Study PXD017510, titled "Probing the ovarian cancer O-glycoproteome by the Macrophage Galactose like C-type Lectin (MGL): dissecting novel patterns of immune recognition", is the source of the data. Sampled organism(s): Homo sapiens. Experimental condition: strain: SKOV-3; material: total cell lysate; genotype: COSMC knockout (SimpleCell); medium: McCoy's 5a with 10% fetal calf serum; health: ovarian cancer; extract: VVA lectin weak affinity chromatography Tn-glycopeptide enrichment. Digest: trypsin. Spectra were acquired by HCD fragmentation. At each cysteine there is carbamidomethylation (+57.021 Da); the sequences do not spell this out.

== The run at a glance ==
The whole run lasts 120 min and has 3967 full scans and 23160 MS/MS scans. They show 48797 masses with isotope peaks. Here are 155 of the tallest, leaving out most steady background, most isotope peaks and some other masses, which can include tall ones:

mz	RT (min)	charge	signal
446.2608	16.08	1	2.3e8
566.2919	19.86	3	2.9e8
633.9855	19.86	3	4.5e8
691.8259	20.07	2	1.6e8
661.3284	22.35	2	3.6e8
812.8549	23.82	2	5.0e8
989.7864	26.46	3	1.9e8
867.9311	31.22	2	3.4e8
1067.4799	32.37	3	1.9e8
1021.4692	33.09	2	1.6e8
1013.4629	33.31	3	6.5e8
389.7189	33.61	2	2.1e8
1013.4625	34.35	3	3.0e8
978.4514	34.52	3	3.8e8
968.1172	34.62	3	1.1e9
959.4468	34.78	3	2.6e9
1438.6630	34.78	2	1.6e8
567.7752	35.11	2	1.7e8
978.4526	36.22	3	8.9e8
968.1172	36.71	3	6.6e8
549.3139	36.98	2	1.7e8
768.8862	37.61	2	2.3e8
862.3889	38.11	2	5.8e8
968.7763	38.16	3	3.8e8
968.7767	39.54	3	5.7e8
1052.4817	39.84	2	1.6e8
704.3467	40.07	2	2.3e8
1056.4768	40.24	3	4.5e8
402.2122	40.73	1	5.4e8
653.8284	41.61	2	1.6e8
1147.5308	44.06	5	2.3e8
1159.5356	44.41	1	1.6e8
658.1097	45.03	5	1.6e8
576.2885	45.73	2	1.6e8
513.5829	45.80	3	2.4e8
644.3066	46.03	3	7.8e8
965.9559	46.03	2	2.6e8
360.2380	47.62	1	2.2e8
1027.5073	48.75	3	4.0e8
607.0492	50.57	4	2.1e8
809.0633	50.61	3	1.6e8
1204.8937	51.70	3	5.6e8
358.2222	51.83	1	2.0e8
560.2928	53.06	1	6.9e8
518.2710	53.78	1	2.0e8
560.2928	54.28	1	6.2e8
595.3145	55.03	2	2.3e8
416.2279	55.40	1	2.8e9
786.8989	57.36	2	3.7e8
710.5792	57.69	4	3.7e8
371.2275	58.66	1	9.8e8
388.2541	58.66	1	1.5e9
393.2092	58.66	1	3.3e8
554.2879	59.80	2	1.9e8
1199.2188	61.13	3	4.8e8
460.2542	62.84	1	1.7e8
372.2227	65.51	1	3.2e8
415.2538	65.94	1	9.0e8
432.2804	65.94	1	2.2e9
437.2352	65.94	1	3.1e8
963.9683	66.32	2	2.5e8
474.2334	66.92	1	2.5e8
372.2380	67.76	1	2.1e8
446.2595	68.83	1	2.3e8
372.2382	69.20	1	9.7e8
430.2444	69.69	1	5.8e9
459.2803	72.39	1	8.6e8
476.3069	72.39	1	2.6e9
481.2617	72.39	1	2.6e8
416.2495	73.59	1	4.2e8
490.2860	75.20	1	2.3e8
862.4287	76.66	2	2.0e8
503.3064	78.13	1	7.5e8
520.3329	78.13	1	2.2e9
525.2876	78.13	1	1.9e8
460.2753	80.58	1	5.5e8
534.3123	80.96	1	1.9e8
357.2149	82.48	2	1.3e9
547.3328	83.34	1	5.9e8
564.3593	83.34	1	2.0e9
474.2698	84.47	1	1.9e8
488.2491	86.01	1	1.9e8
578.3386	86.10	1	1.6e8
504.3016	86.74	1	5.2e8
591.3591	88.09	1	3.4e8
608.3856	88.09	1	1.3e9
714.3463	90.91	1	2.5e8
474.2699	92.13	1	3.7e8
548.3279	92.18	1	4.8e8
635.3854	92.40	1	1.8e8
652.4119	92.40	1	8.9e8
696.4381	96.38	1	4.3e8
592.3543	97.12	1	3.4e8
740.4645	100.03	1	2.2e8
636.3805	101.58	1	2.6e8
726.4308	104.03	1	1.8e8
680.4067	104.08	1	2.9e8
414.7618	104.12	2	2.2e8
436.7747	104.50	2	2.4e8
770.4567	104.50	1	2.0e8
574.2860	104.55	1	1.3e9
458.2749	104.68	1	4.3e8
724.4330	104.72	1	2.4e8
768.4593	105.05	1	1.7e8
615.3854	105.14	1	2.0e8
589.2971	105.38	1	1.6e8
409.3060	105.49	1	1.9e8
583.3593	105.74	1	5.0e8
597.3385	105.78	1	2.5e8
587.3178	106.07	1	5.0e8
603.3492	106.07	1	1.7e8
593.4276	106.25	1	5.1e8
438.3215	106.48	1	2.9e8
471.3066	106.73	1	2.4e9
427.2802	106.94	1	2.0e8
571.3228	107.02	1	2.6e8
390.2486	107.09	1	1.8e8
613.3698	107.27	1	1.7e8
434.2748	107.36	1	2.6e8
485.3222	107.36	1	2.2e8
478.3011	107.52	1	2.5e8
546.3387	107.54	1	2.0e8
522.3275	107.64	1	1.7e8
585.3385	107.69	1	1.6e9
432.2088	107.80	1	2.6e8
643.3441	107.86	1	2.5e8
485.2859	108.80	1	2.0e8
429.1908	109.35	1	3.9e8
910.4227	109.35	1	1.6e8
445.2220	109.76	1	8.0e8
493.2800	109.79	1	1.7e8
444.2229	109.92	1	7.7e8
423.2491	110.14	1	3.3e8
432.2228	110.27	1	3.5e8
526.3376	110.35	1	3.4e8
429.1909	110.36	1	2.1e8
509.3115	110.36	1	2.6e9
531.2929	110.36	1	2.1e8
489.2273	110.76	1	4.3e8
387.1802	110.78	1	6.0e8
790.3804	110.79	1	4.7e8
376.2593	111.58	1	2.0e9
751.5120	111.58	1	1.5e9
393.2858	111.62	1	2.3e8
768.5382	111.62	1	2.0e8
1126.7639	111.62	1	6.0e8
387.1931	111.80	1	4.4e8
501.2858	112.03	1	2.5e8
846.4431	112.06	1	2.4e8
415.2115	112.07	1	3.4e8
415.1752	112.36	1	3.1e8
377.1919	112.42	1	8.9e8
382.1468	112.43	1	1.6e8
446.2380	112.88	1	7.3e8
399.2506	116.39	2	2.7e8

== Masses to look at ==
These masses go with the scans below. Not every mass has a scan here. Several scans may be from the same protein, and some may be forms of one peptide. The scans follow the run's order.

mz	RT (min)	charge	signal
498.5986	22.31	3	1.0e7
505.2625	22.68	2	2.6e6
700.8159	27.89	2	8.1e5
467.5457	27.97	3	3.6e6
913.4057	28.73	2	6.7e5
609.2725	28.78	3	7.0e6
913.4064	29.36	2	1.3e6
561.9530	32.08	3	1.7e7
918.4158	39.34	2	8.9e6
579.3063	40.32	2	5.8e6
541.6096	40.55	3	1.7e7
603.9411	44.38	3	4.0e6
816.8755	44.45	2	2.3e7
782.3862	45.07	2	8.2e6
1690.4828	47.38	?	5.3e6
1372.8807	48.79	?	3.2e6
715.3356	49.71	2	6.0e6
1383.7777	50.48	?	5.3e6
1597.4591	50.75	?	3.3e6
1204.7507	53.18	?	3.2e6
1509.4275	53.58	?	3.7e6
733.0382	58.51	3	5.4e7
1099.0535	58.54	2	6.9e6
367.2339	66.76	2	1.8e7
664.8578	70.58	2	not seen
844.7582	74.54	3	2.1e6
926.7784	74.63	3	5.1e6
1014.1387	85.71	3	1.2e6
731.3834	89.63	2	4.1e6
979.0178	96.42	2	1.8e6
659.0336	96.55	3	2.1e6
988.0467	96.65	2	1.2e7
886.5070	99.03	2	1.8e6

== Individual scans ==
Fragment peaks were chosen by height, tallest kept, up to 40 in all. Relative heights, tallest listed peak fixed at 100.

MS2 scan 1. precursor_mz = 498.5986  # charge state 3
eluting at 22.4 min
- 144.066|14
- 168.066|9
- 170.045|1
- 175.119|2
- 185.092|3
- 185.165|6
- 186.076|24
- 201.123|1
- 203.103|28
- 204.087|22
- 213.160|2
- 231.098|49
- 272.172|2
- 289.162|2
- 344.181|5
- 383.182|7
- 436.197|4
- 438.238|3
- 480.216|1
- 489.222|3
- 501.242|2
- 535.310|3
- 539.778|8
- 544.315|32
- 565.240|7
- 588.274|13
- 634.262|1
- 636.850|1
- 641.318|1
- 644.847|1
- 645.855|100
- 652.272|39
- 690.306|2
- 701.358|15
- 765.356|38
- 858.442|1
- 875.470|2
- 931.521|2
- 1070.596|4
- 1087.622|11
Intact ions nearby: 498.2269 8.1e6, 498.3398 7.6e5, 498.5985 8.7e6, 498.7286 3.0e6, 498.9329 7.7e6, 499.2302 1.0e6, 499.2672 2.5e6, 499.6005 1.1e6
Best candidate: unidentified

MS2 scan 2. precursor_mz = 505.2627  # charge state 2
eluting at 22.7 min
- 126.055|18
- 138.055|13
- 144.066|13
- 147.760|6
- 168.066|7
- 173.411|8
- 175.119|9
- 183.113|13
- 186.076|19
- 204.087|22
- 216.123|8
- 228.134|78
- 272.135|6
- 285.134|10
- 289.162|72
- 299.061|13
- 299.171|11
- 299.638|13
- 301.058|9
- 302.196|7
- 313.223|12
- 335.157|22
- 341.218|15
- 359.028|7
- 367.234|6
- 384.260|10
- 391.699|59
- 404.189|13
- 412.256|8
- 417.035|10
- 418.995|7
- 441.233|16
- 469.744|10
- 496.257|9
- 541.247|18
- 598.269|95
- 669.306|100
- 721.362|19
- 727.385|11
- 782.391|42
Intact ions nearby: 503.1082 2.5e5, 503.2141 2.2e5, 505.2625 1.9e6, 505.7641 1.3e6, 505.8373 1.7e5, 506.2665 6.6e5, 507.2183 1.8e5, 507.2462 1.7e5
Best candidate: AGVLAGHDNR (0.99)
Peak identities:
mz,ion
175.119,y1
228.134,b3
272.135,y2-17
289.162,y2
299.638,y5^2+
313.223,a4
335.157,y6^2+
341.218,b4
384.260,a5
391.699,y7^2+
404.189,y3
412.256,b5
441.233,y8^2+
469.744,y9^2+
496.257,prec-18^2+
541.247,y4
598.269,y5
669.306,y6
721.362,b8
782.391,y7

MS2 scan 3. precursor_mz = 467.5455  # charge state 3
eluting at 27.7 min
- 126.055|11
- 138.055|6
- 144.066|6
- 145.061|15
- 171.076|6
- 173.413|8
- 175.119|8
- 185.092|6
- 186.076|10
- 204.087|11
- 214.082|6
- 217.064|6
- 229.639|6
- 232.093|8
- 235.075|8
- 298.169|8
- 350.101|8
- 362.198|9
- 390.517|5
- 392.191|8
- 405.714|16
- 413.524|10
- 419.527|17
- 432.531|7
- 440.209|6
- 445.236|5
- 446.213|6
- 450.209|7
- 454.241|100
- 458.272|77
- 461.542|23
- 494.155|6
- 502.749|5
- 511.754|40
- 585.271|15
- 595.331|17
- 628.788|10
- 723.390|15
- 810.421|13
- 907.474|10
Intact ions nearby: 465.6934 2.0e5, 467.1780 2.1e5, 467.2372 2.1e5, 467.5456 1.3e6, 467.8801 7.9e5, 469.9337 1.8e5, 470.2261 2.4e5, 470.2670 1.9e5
Best candidate: SGSM[Oxidation]DPSGAHPSVR (0.99)
Peak identities:
mz,ion
145.061,b2
175.119,y1
185.092,internal PS
214.082,b3-18
217.064,internal SM[Oxidation]-18
229.639,y4^2+
232.093,b3
235.075,internal SM[Oxidation]
298.169,y5^2+
350.101,internal SM[Oxidation]D
362.198,y7^2+
390.517,y11^3+
405.714,y8^2+
419.527,y12^3+
445.236,y9-18^2+
446.213,prec-64^3+
450.209,internal PSGAH
454.241,y9^2+
458.272,y4
461.542,prec-18^3+
494.155,b5
502.749,y10-18^2+
511.754,y10^2+
585.271,y11^2+
595.331,y5
628.788,y12^2+
723.390,y7
810.421,y8
907.474,y9

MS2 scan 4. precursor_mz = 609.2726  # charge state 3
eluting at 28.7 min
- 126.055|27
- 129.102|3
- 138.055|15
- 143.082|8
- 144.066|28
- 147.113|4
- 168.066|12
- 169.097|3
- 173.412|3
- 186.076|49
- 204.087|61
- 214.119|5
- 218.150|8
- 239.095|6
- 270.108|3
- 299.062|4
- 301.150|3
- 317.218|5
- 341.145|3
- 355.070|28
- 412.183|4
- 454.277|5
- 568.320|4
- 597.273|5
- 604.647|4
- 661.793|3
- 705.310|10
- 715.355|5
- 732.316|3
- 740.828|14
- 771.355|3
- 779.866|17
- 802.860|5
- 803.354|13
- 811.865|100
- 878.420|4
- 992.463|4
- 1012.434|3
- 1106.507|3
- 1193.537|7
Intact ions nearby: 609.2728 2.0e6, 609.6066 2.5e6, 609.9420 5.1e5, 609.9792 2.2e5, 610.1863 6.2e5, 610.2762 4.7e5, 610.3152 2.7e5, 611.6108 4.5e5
Best candidate: AAASESNNYM[Oxidation]NHVAK and O-linked sugar of composition HexNAc1 (+203.079 Da), position not fixed by the fragments (0.90)
Peak identities:
mz,ion
129.102,y1-18
138.055,ox HexNAc fragment
143.082,b2
144.066,ox HexNAc fragment
147.113,y1
168.066,ox HexNAc-2H2O
186.076,ox HexNAc-H2O
204.087,ox HexNAc
214.119,b3
218.150,y2
301.150,b4
317.218,y3
412.183,b5-18
454.277,y4
568.320,y5
597.273,y10^2+
661.793,y11^2+
705.310,y12^2+
715.355,y6
732.316,y13-17^2+
740.828,y13^2+
811.865,Y0^2+
878.420,y7
992.463,y8
1106.507,y9
1193.537,y10

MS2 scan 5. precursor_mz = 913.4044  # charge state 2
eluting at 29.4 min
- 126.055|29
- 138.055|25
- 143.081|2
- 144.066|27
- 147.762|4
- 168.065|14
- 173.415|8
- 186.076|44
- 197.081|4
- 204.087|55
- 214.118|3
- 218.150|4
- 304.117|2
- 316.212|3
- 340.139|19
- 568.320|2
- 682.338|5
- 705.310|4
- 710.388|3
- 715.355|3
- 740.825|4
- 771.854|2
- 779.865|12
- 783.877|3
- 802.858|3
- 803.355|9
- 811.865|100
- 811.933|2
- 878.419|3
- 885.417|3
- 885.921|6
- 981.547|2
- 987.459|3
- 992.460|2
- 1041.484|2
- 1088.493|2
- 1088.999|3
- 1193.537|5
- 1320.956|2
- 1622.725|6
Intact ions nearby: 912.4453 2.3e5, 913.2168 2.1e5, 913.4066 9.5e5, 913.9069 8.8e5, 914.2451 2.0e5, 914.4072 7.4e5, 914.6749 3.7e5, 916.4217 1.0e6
Best candidate: AAASESNNYM[Oxidation]NHVAK with O-linked sugar of composition HexNAc1 (+203.079 Da); the site is not settled (0.90)
Peak identities:
mz,ion
138.055,ox HexNAc fragment
143.081,b2
144.066,ox HexNAc fragment
168.065,ox HexNAc-2H2O
186.076,ox HexNAc-H2O
204.087,ox HexNAc
214.118,b3
218.150,y2
568.320,y5
705.310,y12^2+
715.355,y6
740.825,y13^2+
811.865,Y0^2+
878.419,y7
992.460,y8
1193.537,y10
1622.725,Y0

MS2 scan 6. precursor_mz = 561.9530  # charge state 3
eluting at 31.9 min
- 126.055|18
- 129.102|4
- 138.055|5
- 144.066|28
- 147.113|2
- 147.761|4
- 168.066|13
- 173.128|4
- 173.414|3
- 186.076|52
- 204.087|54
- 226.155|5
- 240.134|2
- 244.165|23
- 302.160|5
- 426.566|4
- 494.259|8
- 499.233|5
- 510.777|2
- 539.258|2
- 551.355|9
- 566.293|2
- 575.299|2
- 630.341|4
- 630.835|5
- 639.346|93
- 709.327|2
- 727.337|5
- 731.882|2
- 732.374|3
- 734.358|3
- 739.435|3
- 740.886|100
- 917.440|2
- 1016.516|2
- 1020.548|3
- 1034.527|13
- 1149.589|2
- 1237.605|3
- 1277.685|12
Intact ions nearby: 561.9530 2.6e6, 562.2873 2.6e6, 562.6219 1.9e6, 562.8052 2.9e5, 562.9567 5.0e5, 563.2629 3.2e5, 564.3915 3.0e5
Best candidate: KESGHS[HexNAc]T[HexNAc]PPLPK (0.35) / something unlisted (0.65)
Peak identities:
mz,ion
129.102,y1-18
147.113,y1
226.155,y2-18
240.134,b2-18
244.165,y2
539.258,b5
551.355,y5

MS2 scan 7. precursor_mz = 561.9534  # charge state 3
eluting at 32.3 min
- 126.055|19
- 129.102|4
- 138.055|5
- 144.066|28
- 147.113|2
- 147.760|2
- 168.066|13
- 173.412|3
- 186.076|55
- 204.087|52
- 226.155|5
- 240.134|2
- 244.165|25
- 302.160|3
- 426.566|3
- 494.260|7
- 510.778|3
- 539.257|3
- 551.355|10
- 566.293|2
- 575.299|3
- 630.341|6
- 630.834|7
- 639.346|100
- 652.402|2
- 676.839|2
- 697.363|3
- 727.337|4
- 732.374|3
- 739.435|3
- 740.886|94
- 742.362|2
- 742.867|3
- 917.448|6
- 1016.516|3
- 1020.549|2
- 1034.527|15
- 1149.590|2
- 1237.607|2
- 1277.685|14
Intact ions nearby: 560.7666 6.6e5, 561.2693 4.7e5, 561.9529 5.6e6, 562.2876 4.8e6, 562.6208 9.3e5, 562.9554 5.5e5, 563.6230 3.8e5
Best candidate: no confident match

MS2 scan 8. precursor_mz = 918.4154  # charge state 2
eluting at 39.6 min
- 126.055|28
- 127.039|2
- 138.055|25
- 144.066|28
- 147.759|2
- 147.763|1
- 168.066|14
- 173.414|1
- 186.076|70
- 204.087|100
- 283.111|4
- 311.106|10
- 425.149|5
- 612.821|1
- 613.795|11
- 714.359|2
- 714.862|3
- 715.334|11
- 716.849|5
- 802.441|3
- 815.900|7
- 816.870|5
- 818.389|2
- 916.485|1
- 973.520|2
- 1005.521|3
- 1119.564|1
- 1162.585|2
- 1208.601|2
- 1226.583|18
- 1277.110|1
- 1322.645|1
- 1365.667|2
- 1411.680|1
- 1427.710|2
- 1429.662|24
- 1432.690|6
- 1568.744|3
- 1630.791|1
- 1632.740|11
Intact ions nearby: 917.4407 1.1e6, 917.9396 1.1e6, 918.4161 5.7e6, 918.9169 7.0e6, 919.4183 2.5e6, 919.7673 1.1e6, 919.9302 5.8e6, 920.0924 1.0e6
Best candidate: no reliable match

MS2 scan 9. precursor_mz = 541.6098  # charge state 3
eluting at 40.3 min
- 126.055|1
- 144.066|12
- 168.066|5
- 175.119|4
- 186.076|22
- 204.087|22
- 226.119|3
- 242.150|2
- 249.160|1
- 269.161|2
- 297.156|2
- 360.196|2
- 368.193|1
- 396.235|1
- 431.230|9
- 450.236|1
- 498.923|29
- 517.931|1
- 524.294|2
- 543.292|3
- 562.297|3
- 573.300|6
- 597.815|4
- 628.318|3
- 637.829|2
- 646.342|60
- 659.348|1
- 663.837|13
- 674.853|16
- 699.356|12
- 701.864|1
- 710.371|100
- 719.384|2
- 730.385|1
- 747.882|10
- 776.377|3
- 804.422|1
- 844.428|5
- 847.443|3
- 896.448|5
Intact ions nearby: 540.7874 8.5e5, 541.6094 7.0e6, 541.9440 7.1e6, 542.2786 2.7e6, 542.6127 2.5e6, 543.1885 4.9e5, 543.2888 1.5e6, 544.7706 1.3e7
Best candidate: AGPAARPPEPT[HexNAc]AER (0.80) / something unlisted (0.20)
Peak identities:
mz,ion
175.119,y1
226.119,b3
269.161,a4
297.156,b4
368.193,b5
498.923,y12^3+
517.931,y13^3+
524.294,b6
628.318,y9^2+
663.837,y10^2+
699.356,y11^2+
747.882,y12^2+
776.377,y5
847.443,b9

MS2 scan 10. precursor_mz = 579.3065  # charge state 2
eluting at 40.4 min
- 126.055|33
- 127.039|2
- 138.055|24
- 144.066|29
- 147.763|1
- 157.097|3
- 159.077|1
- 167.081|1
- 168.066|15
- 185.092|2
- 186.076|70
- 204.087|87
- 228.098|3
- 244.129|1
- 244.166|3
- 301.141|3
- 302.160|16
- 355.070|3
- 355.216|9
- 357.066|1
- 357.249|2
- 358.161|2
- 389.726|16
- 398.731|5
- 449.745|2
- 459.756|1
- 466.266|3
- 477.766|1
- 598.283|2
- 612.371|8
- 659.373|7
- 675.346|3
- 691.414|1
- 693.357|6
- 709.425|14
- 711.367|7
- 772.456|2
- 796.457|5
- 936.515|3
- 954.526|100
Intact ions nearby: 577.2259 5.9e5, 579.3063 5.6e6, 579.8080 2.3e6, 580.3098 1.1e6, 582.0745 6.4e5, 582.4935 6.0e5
Best candidate: ASSPPGTLPK with O-linked sugar of composition HexNAc1 (+203.079 Da) (unlocalised) (0.90)
Peak identities:
mz,ion
138.055,ox HexNAc fragment
144.066,ox HexNAc fragment
157.097,internal SP-28
159.077,b2
167.081,internal SP-18
168.066,ox HexNAc-2H2O
185.092,internal SP
186.076,ox HexNAc-H2O
204.087,ox HexNAc
228.098,b3-18
244.166,y2
355.216,y7^2+
357.249,y3
389.726,y8-18^2+
398.731,y8^2+
466.266,internal PPGTL
477.766,Y0^2+
598.283,b7
612.371,y6
691.414,y7-18
693.357,b8-18
709.425,y7
711.367,b8
796.457,y8
954.526,Y0

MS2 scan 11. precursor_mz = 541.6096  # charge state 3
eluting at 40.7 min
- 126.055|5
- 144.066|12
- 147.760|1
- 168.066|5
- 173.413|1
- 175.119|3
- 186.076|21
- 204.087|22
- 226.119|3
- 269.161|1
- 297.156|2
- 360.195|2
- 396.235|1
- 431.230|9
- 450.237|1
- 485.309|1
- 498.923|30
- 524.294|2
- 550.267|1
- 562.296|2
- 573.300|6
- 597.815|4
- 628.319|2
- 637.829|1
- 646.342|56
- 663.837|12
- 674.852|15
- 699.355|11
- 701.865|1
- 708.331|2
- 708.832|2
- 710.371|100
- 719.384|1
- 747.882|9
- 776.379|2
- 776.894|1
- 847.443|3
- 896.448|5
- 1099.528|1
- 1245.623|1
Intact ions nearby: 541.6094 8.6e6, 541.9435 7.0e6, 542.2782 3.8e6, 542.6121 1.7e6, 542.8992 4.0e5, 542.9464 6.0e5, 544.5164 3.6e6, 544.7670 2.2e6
Best candidate: AGPAARPPEPT[HexNAc]AER (0.35) / something unlisted (0.65)
Peak identities:
mz,ion
175.119,y1
226.119,b3
269.161,a4
297.156,b4
498.923,y12^3+
524.294,b6
550.267,y8^2+
628.319,y9^2+
663.837,y10^2+
699.355,y11^2+
747.882,y12^2+
776.379,y5
847.443,b9
1099.528,y8

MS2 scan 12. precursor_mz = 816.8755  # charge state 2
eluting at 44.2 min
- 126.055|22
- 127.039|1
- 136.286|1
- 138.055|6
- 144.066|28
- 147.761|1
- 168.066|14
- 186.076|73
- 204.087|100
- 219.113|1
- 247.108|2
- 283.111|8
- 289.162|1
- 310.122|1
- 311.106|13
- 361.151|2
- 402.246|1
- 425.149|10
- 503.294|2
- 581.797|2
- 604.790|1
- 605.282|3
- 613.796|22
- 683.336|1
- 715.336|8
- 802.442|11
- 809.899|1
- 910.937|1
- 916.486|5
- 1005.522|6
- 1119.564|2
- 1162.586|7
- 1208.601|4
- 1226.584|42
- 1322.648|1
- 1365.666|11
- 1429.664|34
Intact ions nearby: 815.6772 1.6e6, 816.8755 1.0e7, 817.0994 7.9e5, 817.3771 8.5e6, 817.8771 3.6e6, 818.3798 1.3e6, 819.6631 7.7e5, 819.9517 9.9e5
Best candidate: M[Oxidation]YNPTTTLNR with O-linked sugar of composition HexNAc2 (+406.159 Da) (unlocalised) (0.90)
Peak identities:
mz,ion
138.055,ox HexNAc fragment
144.066,ox HexNAc fragment
168.066,ox HexNAc-2H2O
186.076,ox HexNAc-H2O
204.087,ox HexNAc
247.108,b2-64
283.111,a2
289.162,y2
311.106,b2
361.151,b3-64
402.246,y3
425.149,b3
503.294,y4
613.796,Y0^2+
715.336,Y1^2+
802.442,y7
916.486,y8
1226.584,Y0
1429.664,Y1

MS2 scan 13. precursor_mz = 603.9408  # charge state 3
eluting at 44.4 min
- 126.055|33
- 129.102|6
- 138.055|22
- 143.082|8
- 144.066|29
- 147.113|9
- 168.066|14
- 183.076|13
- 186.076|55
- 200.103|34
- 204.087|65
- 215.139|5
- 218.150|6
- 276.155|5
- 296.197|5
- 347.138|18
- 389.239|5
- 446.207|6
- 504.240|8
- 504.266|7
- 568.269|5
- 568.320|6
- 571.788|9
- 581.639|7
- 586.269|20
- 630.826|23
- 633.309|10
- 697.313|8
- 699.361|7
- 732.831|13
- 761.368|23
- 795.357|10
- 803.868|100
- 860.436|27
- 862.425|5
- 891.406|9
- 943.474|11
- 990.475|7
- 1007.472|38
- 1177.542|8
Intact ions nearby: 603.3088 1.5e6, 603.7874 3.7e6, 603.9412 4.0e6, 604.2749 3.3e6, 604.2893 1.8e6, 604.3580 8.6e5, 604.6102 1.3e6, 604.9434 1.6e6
Best candidate: AAASESNNYMNHVAK with O-linked sugar of composition HexNAc1 (+203.079 Da) (unlocalised) (0.90)
Peak identities:
mz,ion
129.102,y1-18
138.055,ox HexNAc fragment
143.082,b2
144.066,ox HexNAc fragment
147.113,y1
168.066,ox HexNAc-2H2O
186.076,ox HexNAc-H2O
204.087,ox HexNAc
218.150,y2
568.320,y5
697.313,y12^2+
699.361,y6
732.831,y13^2+
803.868,Y0^2+
862.425,y7
1177.542,y10

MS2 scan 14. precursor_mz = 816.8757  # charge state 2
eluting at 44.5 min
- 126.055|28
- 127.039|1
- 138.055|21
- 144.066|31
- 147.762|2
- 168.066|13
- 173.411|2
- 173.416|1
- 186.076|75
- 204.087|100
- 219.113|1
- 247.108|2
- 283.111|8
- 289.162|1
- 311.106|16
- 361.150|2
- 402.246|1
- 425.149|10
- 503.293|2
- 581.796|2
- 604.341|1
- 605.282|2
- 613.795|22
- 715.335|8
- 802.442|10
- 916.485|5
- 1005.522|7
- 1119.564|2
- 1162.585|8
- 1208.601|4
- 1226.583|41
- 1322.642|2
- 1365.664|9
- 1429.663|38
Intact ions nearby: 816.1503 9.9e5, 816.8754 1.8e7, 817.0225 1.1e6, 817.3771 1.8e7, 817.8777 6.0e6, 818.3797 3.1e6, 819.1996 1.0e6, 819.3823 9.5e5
Best candidate: M[Oxidation]YNPTTTLNR and O-linked sugar of composition HexNAc2 (+406.159 Da), position not fixed by the fragments (0.90)
Peak identities:
mz,ion
138.055,ox HexNAc fragment
144.066,ox HexNAc fragment
168.066,ox HexNAc-2H2O
186.076,ox HexNAc-H2O
204.087,ox HexNAc
247.108,b2-64
283.111,a2
289.162,y2
311.106,b2
361.150,b3-64
402.246,y3
425.149,b3
503.293,y4
604.341,y5
613.795,Y0^2+
715.335,Y1^2+
802.442,y7
916.485,y8
1226.583,Y0
1429.663,Y1

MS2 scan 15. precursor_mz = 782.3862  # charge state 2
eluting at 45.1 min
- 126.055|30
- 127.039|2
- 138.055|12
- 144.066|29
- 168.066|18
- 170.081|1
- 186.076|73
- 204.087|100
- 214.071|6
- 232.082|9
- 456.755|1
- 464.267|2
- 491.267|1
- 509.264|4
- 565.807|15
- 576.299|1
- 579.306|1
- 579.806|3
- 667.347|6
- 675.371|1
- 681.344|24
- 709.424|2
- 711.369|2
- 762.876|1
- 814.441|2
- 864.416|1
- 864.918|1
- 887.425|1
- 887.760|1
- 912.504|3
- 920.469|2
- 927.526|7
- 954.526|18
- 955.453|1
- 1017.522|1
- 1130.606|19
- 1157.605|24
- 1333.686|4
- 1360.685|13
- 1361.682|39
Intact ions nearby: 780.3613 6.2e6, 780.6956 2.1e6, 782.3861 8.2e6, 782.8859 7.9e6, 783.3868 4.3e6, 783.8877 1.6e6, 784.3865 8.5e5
Best candidate: none found

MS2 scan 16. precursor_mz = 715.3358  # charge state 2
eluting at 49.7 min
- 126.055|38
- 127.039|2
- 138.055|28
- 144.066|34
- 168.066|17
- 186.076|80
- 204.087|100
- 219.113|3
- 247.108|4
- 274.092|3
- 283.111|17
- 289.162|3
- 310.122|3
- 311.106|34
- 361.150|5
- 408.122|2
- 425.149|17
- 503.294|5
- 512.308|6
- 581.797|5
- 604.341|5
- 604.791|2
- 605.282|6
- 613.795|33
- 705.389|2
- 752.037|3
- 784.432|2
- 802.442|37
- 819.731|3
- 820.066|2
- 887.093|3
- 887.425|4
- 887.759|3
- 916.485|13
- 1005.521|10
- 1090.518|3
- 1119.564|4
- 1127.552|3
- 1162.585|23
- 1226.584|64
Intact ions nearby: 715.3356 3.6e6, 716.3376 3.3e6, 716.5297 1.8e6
Best candidate: M[Oxidation]YNPTTTLNR + O-linked sugar of composition HexNAc1 (+203.079 Da) (site open) (0.90)
Peak identities:
mz,ion
138.055,ox HexNAc fragment
144.066,ox HexNAc fragment
168.066,ox HexNAc-2H2O
186.076,ox HexNAc-H2O
204.087,ox HexNAc
247.108,b2-64
283.111,a2
289.162,y2
311.106,b2
361.150,b3-64
408.122,b3-17
425.149,b3
503.294,y4
604.341,y5
613.795,Y0^2+
705.389,y6
784.432,y7-18
802.442,y7
916.485,y8
1226.584,Y0

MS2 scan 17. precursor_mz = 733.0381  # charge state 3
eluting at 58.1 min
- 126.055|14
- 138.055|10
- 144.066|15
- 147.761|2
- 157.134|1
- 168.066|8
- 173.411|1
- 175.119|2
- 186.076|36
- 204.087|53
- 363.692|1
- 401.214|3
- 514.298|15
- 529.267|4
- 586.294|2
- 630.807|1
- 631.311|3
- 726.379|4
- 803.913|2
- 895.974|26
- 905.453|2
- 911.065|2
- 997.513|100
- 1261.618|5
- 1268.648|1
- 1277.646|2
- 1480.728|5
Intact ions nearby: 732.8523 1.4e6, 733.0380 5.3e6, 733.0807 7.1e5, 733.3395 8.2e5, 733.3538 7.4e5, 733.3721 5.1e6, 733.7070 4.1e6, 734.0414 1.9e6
Best candidate: no confident match

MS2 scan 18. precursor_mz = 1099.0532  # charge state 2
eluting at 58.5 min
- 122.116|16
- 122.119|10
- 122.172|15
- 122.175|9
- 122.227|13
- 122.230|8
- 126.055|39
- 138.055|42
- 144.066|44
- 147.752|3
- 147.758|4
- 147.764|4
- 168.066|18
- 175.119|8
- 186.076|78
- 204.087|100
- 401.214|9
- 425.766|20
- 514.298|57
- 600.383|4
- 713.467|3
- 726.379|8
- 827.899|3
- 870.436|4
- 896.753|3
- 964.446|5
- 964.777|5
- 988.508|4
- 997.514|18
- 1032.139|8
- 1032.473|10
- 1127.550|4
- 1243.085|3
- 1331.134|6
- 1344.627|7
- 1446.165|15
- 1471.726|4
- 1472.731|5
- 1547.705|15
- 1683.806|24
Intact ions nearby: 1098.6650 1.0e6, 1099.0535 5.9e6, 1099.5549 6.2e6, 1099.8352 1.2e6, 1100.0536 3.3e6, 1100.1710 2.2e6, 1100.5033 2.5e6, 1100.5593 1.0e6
Best candidate: ALPRPAT[HexNAc]T[HexNAc]QEPDIPER (0.35) / something unlisted (0.65)
Peak identities:
mz,ion
175.119,y1
401.214,y3
514.298,y4
726.379,y6
1471.726,b10
1472.731,b10 13C
1683.806,b12

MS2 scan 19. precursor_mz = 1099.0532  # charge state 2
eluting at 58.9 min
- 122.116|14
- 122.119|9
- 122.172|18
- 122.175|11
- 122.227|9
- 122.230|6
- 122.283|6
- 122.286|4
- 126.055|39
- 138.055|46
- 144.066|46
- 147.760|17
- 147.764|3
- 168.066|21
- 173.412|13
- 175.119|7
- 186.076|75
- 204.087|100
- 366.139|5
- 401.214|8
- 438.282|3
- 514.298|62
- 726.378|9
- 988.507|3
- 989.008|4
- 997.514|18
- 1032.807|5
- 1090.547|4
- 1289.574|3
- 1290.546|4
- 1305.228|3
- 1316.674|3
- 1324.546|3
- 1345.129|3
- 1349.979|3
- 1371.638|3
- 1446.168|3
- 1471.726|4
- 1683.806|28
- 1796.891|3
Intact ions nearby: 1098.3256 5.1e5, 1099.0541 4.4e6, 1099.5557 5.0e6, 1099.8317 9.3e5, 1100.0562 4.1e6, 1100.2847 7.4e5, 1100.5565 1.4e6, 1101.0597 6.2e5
Best candidate: ALPRPAT[HexNAc]T[HexNAc]QEPDIPER (0.35) / something unlisted (0.65)
Peak identities:
mz,ion
175.119,y1
401.214,y3
438.282,b4
514.298,y4
726.378,y6
1090.547,prec-17^2+
1471.726,b10
1683.806,b12
1796.891,b13

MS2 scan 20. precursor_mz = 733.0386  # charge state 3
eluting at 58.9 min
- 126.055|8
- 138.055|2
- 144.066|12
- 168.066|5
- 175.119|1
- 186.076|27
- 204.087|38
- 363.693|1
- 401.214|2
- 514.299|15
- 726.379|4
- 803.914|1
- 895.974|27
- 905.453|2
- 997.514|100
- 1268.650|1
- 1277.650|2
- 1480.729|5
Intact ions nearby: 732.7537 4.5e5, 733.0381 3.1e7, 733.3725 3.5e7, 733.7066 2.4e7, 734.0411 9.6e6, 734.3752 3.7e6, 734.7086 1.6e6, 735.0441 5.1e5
Best candidate: ALPRPAT[HexNAc]T[HexNAc]QEPDIPER (0.25) / something unlisted (0.75)
Peak identities:
mz,ion
175.119,y1
363.693,y6^2+
401.214,y3
514.299,y4
726.379,y6

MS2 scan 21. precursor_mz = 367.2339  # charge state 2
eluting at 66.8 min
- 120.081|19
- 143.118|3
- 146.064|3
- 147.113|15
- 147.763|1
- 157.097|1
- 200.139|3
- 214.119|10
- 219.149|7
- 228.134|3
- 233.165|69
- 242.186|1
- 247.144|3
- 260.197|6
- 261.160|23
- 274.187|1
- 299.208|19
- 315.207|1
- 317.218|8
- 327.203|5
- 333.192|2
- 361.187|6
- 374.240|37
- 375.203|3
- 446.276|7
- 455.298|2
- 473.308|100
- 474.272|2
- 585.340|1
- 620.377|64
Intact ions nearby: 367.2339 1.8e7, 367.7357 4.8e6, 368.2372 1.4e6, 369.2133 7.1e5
Best candidate: IFVGGIK (0.45) / LFVGGIK (0.45)
Leucine and isoleucine cannot be told apart here.
Peak identities for the leading candidate:
mz,ion
120.081,imm F
147.113,y1
157.097,internal VG
214.119,internal VGG
219.149,internal FV-28
228.134,internal GGI
233.165,a2
242.186,y2-18
247.144,internal FV
260.197,y2
261.160,b2
299.208,y3-18
317.218,y3
327.203,internal VGGI
361.187,internal FVGG
374.240,y4
446.276,a5
473.308,y5
474.272,b5
620.377,y6

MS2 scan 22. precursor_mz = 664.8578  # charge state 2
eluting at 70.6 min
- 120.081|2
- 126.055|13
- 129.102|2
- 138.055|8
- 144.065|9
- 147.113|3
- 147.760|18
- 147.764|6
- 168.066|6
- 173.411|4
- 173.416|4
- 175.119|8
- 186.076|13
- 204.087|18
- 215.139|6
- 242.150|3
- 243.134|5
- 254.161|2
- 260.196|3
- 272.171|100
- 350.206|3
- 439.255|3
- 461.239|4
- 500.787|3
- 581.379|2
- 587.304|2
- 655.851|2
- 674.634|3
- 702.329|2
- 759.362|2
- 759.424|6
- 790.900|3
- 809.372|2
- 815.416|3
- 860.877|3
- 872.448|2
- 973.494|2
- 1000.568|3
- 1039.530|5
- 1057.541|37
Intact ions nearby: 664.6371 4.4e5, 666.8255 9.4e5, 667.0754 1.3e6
Best candidate: ELLTLDEKDPR (0.80) / something unlisted (0.20)
Peak identities:
mz,ion
175.119,y1
215.139,a2
243.134,b2
254.161,y2-18
272.171,y2
439.255,b4-18
655.851,prec-18^2+
759.362,y6
872.448,y7
973.494,y8
1039.530,b9-18
1057.541,b9

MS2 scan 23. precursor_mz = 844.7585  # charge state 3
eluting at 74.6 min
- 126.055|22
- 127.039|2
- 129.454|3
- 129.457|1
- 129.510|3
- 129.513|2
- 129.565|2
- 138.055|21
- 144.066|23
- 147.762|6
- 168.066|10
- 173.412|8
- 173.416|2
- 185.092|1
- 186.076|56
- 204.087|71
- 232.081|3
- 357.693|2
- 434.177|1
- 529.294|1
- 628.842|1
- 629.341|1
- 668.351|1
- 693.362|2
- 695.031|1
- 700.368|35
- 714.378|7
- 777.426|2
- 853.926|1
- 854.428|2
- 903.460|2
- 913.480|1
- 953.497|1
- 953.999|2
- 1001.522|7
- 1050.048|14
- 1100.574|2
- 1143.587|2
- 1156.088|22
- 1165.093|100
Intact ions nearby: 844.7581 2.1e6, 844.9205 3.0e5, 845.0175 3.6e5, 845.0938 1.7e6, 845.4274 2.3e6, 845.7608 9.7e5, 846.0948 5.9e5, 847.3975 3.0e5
Best candidate: unidentified

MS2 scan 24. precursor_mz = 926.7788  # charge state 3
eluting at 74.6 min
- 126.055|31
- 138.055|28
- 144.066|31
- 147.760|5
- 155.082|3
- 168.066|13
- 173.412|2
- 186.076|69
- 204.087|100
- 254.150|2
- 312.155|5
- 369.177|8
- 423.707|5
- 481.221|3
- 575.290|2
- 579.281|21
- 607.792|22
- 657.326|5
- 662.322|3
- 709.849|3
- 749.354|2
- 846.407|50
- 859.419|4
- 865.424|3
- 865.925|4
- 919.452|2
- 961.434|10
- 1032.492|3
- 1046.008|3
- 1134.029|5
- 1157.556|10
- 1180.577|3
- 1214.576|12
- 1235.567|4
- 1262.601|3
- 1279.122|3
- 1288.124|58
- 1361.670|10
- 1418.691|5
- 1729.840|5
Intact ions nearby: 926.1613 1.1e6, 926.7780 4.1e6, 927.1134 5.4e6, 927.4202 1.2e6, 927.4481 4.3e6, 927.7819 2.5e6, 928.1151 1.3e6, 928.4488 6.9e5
Best candidate: AGSPTAPVHDESLVGPVDPSSGQQSR plus O-linked sugar of composition HexNAc1 (+203.079 Da), site not determined (0.90)
Peak identities:
mz,ion
138.055,ox HexNAc fragment
144.066,ox HexNAc fragment
155.082,internal GP
168.066,ox HexNAc-2H2O
186.076,ox HexNAc-H2O
204.087,ox HexNAc
254.150,internal VGP
312.155,internal PVD
369.177,internal GPVD
423.707,y8^2+
481.221,y9^2+
575.290,y5
579.281,y11^2+
607.792,y12^2+
657.326,y13^2+
662.322,y6
709.849,b15^2+
749.354,y7
846.407,y8
865.424,b18^2+
865.925,b18^2+ 13C
961.434,y9
1046.008,y20^2+
1157.556,y11
1180.577,y23^2+
1214.576,y12
1262.601,b13
1288.124,Y0^2+
1361.670,b14
1418.691,b15
1729.840,b18

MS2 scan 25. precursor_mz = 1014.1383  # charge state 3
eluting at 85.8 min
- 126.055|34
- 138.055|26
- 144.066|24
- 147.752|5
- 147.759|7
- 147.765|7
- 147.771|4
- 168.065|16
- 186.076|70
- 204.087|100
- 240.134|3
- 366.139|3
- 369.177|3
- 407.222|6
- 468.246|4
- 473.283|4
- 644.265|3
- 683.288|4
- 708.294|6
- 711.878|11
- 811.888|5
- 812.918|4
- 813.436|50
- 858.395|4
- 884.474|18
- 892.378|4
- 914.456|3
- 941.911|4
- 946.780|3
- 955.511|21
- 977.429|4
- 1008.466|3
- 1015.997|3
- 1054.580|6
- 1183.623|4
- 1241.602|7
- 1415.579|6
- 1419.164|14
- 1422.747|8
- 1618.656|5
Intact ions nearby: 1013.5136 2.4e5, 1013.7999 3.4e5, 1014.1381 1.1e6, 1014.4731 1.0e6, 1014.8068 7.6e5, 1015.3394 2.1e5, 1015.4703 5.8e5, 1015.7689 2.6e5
Best candidate: GARPS[HexNAc]GEPGCSCAQPAAEVAAPGWAQVR (0.35) / something unlisted (0.65)
Peak identities:
mz,ion
240.134,internal PAA
369.177,internal PAAE
407.222,y7^2+
468.246,internal PAAEV
473.283,y4
711.878,y14^2+
813.436,y7
858.395,b7
884.474,y8
955.511,y9
1008.466,prec-17^3+
1054.580,y10
1183.623,y11
1422.747,y14
1618.656,b14

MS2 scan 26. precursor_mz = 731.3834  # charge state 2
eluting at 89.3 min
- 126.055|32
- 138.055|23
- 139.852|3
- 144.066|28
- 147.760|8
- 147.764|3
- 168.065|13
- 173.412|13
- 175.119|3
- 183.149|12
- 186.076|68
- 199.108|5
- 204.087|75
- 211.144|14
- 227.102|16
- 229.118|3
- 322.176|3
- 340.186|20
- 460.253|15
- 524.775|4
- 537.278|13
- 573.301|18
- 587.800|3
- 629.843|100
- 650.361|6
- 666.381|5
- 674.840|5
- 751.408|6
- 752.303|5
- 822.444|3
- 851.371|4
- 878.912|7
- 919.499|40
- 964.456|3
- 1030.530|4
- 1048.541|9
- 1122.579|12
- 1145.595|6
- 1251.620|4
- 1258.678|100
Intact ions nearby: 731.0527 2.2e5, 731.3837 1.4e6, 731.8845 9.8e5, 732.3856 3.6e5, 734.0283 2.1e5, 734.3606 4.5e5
Best candidate: LPEPATLGFSAR + O-linked sugar of composition HexNAc1 (+203.079 Da) (site open) (0.90)
Peak identities:
mz,ion
138.055,ox HexNAc fragment
144.066,ox HexNAc fragment
168.065,ox HexNAc-2H2O
175.119,y1
183.149,a2
186.076,ox HexNAc-H2O
199.108,internal PE-28
204.087,ox HexNAc
211.144,b2
227.102,internal PE
322.176,b3-18
340.186,b3
460.253,y9^2+
524.775,y10^2+
537.278,y5
573.301,y11^2+
629.843,Y0^2+
650.361,y6
751.408,y7
822.444,y8
919.499,y9
1030.530,y10-18
1048.541,y10
1145.595,y11
1258.678,Y0

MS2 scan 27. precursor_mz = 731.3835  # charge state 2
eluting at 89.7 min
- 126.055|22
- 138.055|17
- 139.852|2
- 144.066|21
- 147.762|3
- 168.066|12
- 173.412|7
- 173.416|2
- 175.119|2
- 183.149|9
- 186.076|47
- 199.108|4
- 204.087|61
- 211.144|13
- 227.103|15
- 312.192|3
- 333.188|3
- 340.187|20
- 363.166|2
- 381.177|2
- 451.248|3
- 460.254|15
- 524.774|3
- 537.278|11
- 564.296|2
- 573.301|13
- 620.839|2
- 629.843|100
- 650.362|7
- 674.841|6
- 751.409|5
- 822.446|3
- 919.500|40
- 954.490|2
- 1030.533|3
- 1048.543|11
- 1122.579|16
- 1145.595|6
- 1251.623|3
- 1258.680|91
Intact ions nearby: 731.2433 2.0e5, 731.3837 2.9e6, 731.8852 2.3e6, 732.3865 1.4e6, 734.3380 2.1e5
Best candidate: LPEPATLGFSAR, carrying O-linked sugar of composition HexNAc1 (+203.079 Da) at an undetermined site (0.90)
Peak identities:
mz,ion
138.055,ox HexNAc fragment
144.066,ox HexNAc fragment
168.066,ox HexNAc-2H2O
175.119,y1
183.149,a2
186.076,ox HexNAc-H2O
199.108,internal PE-28
204.087,ox HexNAc
211.144,b2
227.103,internal PE
312.192,a3
333.188,y3
340.187,b3
363.166,internal GFSA
451.248,y9-18^2+
460.254,y9^2+
524.774,y10^2+
537.278,y5
564.296,y11-18^2+
573.301,y11^2+
629.843,Y0^2+
650.362,y6
751.409,y7
822.446,y8
919.500,y9
1030.533,y10-18
1048.543,y10
1145.595,y11
1258.680,Y0

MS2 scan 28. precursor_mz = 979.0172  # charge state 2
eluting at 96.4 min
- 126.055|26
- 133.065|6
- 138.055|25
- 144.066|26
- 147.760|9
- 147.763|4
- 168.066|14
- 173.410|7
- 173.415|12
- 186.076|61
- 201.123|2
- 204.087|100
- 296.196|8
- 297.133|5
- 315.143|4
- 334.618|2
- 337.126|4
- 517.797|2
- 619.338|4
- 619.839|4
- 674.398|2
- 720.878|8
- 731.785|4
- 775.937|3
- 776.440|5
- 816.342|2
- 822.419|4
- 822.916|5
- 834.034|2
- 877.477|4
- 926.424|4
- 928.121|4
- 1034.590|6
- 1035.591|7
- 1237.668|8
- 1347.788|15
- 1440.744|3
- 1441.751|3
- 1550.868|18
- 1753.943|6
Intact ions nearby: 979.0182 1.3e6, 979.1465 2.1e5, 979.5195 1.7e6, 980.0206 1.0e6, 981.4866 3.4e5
Best candidate: not identified

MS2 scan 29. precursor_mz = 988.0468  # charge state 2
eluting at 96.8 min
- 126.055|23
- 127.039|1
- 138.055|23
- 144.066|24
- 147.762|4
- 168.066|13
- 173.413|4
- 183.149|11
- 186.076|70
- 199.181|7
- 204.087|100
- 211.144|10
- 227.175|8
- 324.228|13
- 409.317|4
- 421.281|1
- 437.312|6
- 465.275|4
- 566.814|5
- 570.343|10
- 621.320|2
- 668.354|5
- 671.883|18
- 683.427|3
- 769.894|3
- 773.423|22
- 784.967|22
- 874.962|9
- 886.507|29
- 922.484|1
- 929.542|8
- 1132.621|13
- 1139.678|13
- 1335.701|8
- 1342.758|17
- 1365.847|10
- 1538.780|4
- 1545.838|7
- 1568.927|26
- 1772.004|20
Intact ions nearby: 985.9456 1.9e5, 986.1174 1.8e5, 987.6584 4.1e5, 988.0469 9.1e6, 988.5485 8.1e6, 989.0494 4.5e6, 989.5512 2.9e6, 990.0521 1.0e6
Best candidate: unidentified

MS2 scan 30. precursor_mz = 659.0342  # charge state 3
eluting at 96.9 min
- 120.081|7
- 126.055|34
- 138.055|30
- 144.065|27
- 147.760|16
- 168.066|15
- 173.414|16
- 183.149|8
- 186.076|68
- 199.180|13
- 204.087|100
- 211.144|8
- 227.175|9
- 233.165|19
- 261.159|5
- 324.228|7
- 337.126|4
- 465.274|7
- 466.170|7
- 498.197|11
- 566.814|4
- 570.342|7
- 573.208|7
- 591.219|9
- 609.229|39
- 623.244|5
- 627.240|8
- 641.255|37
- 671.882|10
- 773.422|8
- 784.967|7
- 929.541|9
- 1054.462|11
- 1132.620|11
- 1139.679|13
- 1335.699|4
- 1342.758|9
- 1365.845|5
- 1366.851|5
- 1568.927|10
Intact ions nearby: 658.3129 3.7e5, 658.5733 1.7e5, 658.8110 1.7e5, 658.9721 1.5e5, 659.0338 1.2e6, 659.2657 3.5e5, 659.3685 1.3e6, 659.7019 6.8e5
Best candidate: unassigned

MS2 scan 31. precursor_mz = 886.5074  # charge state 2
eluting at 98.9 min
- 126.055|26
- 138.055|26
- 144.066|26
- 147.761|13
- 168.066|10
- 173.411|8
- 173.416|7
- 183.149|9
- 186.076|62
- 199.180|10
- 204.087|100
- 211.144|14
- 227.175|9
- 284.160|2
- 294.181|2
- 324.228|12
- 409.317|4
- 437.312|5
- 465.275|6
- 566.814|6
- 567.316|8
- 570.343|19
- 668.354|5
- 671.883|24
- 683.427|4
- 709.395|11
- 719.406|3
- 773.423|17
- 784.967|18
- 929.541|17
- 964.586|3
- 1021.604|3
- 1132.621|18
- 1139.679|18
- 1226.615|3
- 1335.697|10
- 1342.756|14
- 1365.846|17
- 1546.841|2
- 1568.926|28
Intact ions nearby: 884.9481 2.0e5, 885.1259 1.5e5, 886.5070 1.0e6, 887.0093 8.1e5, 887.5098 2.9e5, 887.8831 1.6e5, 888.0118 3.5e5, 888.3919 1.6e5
Best candidate: not identified

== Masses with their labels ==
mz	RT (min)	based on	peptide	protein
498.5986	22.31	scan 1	unlabelled	-
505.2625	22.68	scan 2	AGVLAGHDNR	GNB2 (or a close relative)
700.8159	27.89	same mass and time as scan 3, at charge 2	SGSM[Oxidation]DPSGAHPSVR	KHDRBS1
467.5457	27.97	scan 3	SGSM[Oxidation]DPSGAHPSVR	KHDRBS1
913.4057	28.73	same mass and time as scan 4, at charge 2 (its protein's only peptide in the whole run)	AAASESNNYM[Oxidation]NHVAK with O-linked sugar of composition HexNAc1 (+203.079 Da) (unlocalised)	GLCE (rests on one peptide)
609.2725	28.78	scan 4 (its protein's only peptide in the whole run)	AAASESNNYM[Oxidation]NHVAK + O-linked sugar of composition HexNAc1 (+203.079 Da) (site open)	GLCE (rests on one peptide)
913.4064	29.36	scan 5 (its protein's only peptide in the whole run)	AAASESNNYM[Oxidation]NHVAK, carrying O-linked sugar of composition HexNAc1 (+203.079 Da) at an undetermined site	GLCE (rests on one peptide)
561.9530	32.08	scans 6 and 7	KESGHS[HexNAc]T[HexNAc]PPLPK (only a guess)	NPDC1, if the peptide is right
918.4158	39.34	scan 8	unlabelled	-
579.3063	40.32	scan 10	ASSPPGTLPK + O-linked sugar of composition HexNAc1 (+203.079 Da) (site open)	SDC3
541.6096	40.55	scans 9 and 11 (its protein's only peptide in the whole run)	AGPAARPPEPT[HexNAc]AER (uncertain)	ERFE, if the peptide is right (rests on one peptide)
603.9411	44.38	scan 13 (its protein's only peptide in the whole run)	AAASESNNYMNHVAK, carrying O-linked sugar of composition HexNAc1 (+203.079 Da) at an undetermined site	GLCE (rests on one peptide)
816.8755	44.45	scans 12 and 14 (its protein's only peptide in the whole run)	M[Oxidation]YNPTTTLNR with O-linked sugar of composition HexNAc2 (+406.159 Da); the site is not settled	FLRT3 (rests on one peptide)
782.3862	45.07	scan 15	unlabelled	-
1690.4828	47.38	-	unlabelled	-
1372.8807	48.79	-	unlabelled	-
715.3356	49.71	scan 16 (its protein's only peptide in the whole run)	M[Oxidation]YNPTTTLNR plus O-linked sugar of composition HexNAc1 (+203.079 Da), site not determined	FLRT3 (rests on one peptide)
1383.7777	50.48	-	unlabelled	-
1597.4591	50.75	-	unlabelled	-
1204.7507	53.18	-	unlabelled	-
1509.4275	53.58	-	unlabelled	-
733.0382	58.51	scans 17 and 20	ALPRPAT[HexNAc]T[HexNAc]QEPDIPER (only a guess)	SDC3, if the peptide is right
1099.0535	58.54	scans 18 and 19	ALPRPAT[HexNAc]T[HexNAc]QEPDIPER (only a guess)	SDC3, if the peptide is right
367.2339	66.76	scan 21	IFVGGIK (I or L uncertain)	HNRNPA1 (or a close relative)
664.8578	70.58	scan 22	ELLTLDEKDPR (uncertain)	RPS9, if the peptide is right
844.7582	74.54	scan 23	unlabelled	-
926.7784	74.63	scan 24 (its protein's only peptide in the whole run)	AGSPTAPVHDESLVGPVDPSSGQQSR with O-linked sugar of composition HexNAc1 (+203.079 Da) (unlocalised)	PTPRJ (rests on one peptide)
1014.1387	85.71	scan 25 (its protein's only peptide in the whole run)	GARPS[HexNAc]GEPGCSCAQPAAEVAAPGWAQVR (only a guess)	FAM20C, if the peptide is right (rests on one peptide)
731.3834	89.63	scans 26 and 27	LPEPATLGFSAR with O-linked sugar of composition HexNAc1 (+203.079 Da); the site is not settled	NPDC1
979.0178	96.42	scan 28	unlabelled	-
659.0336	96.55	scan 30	unlabelled	-
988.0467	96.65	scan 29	unlabelled	-
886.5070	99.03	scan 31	unlabelled	-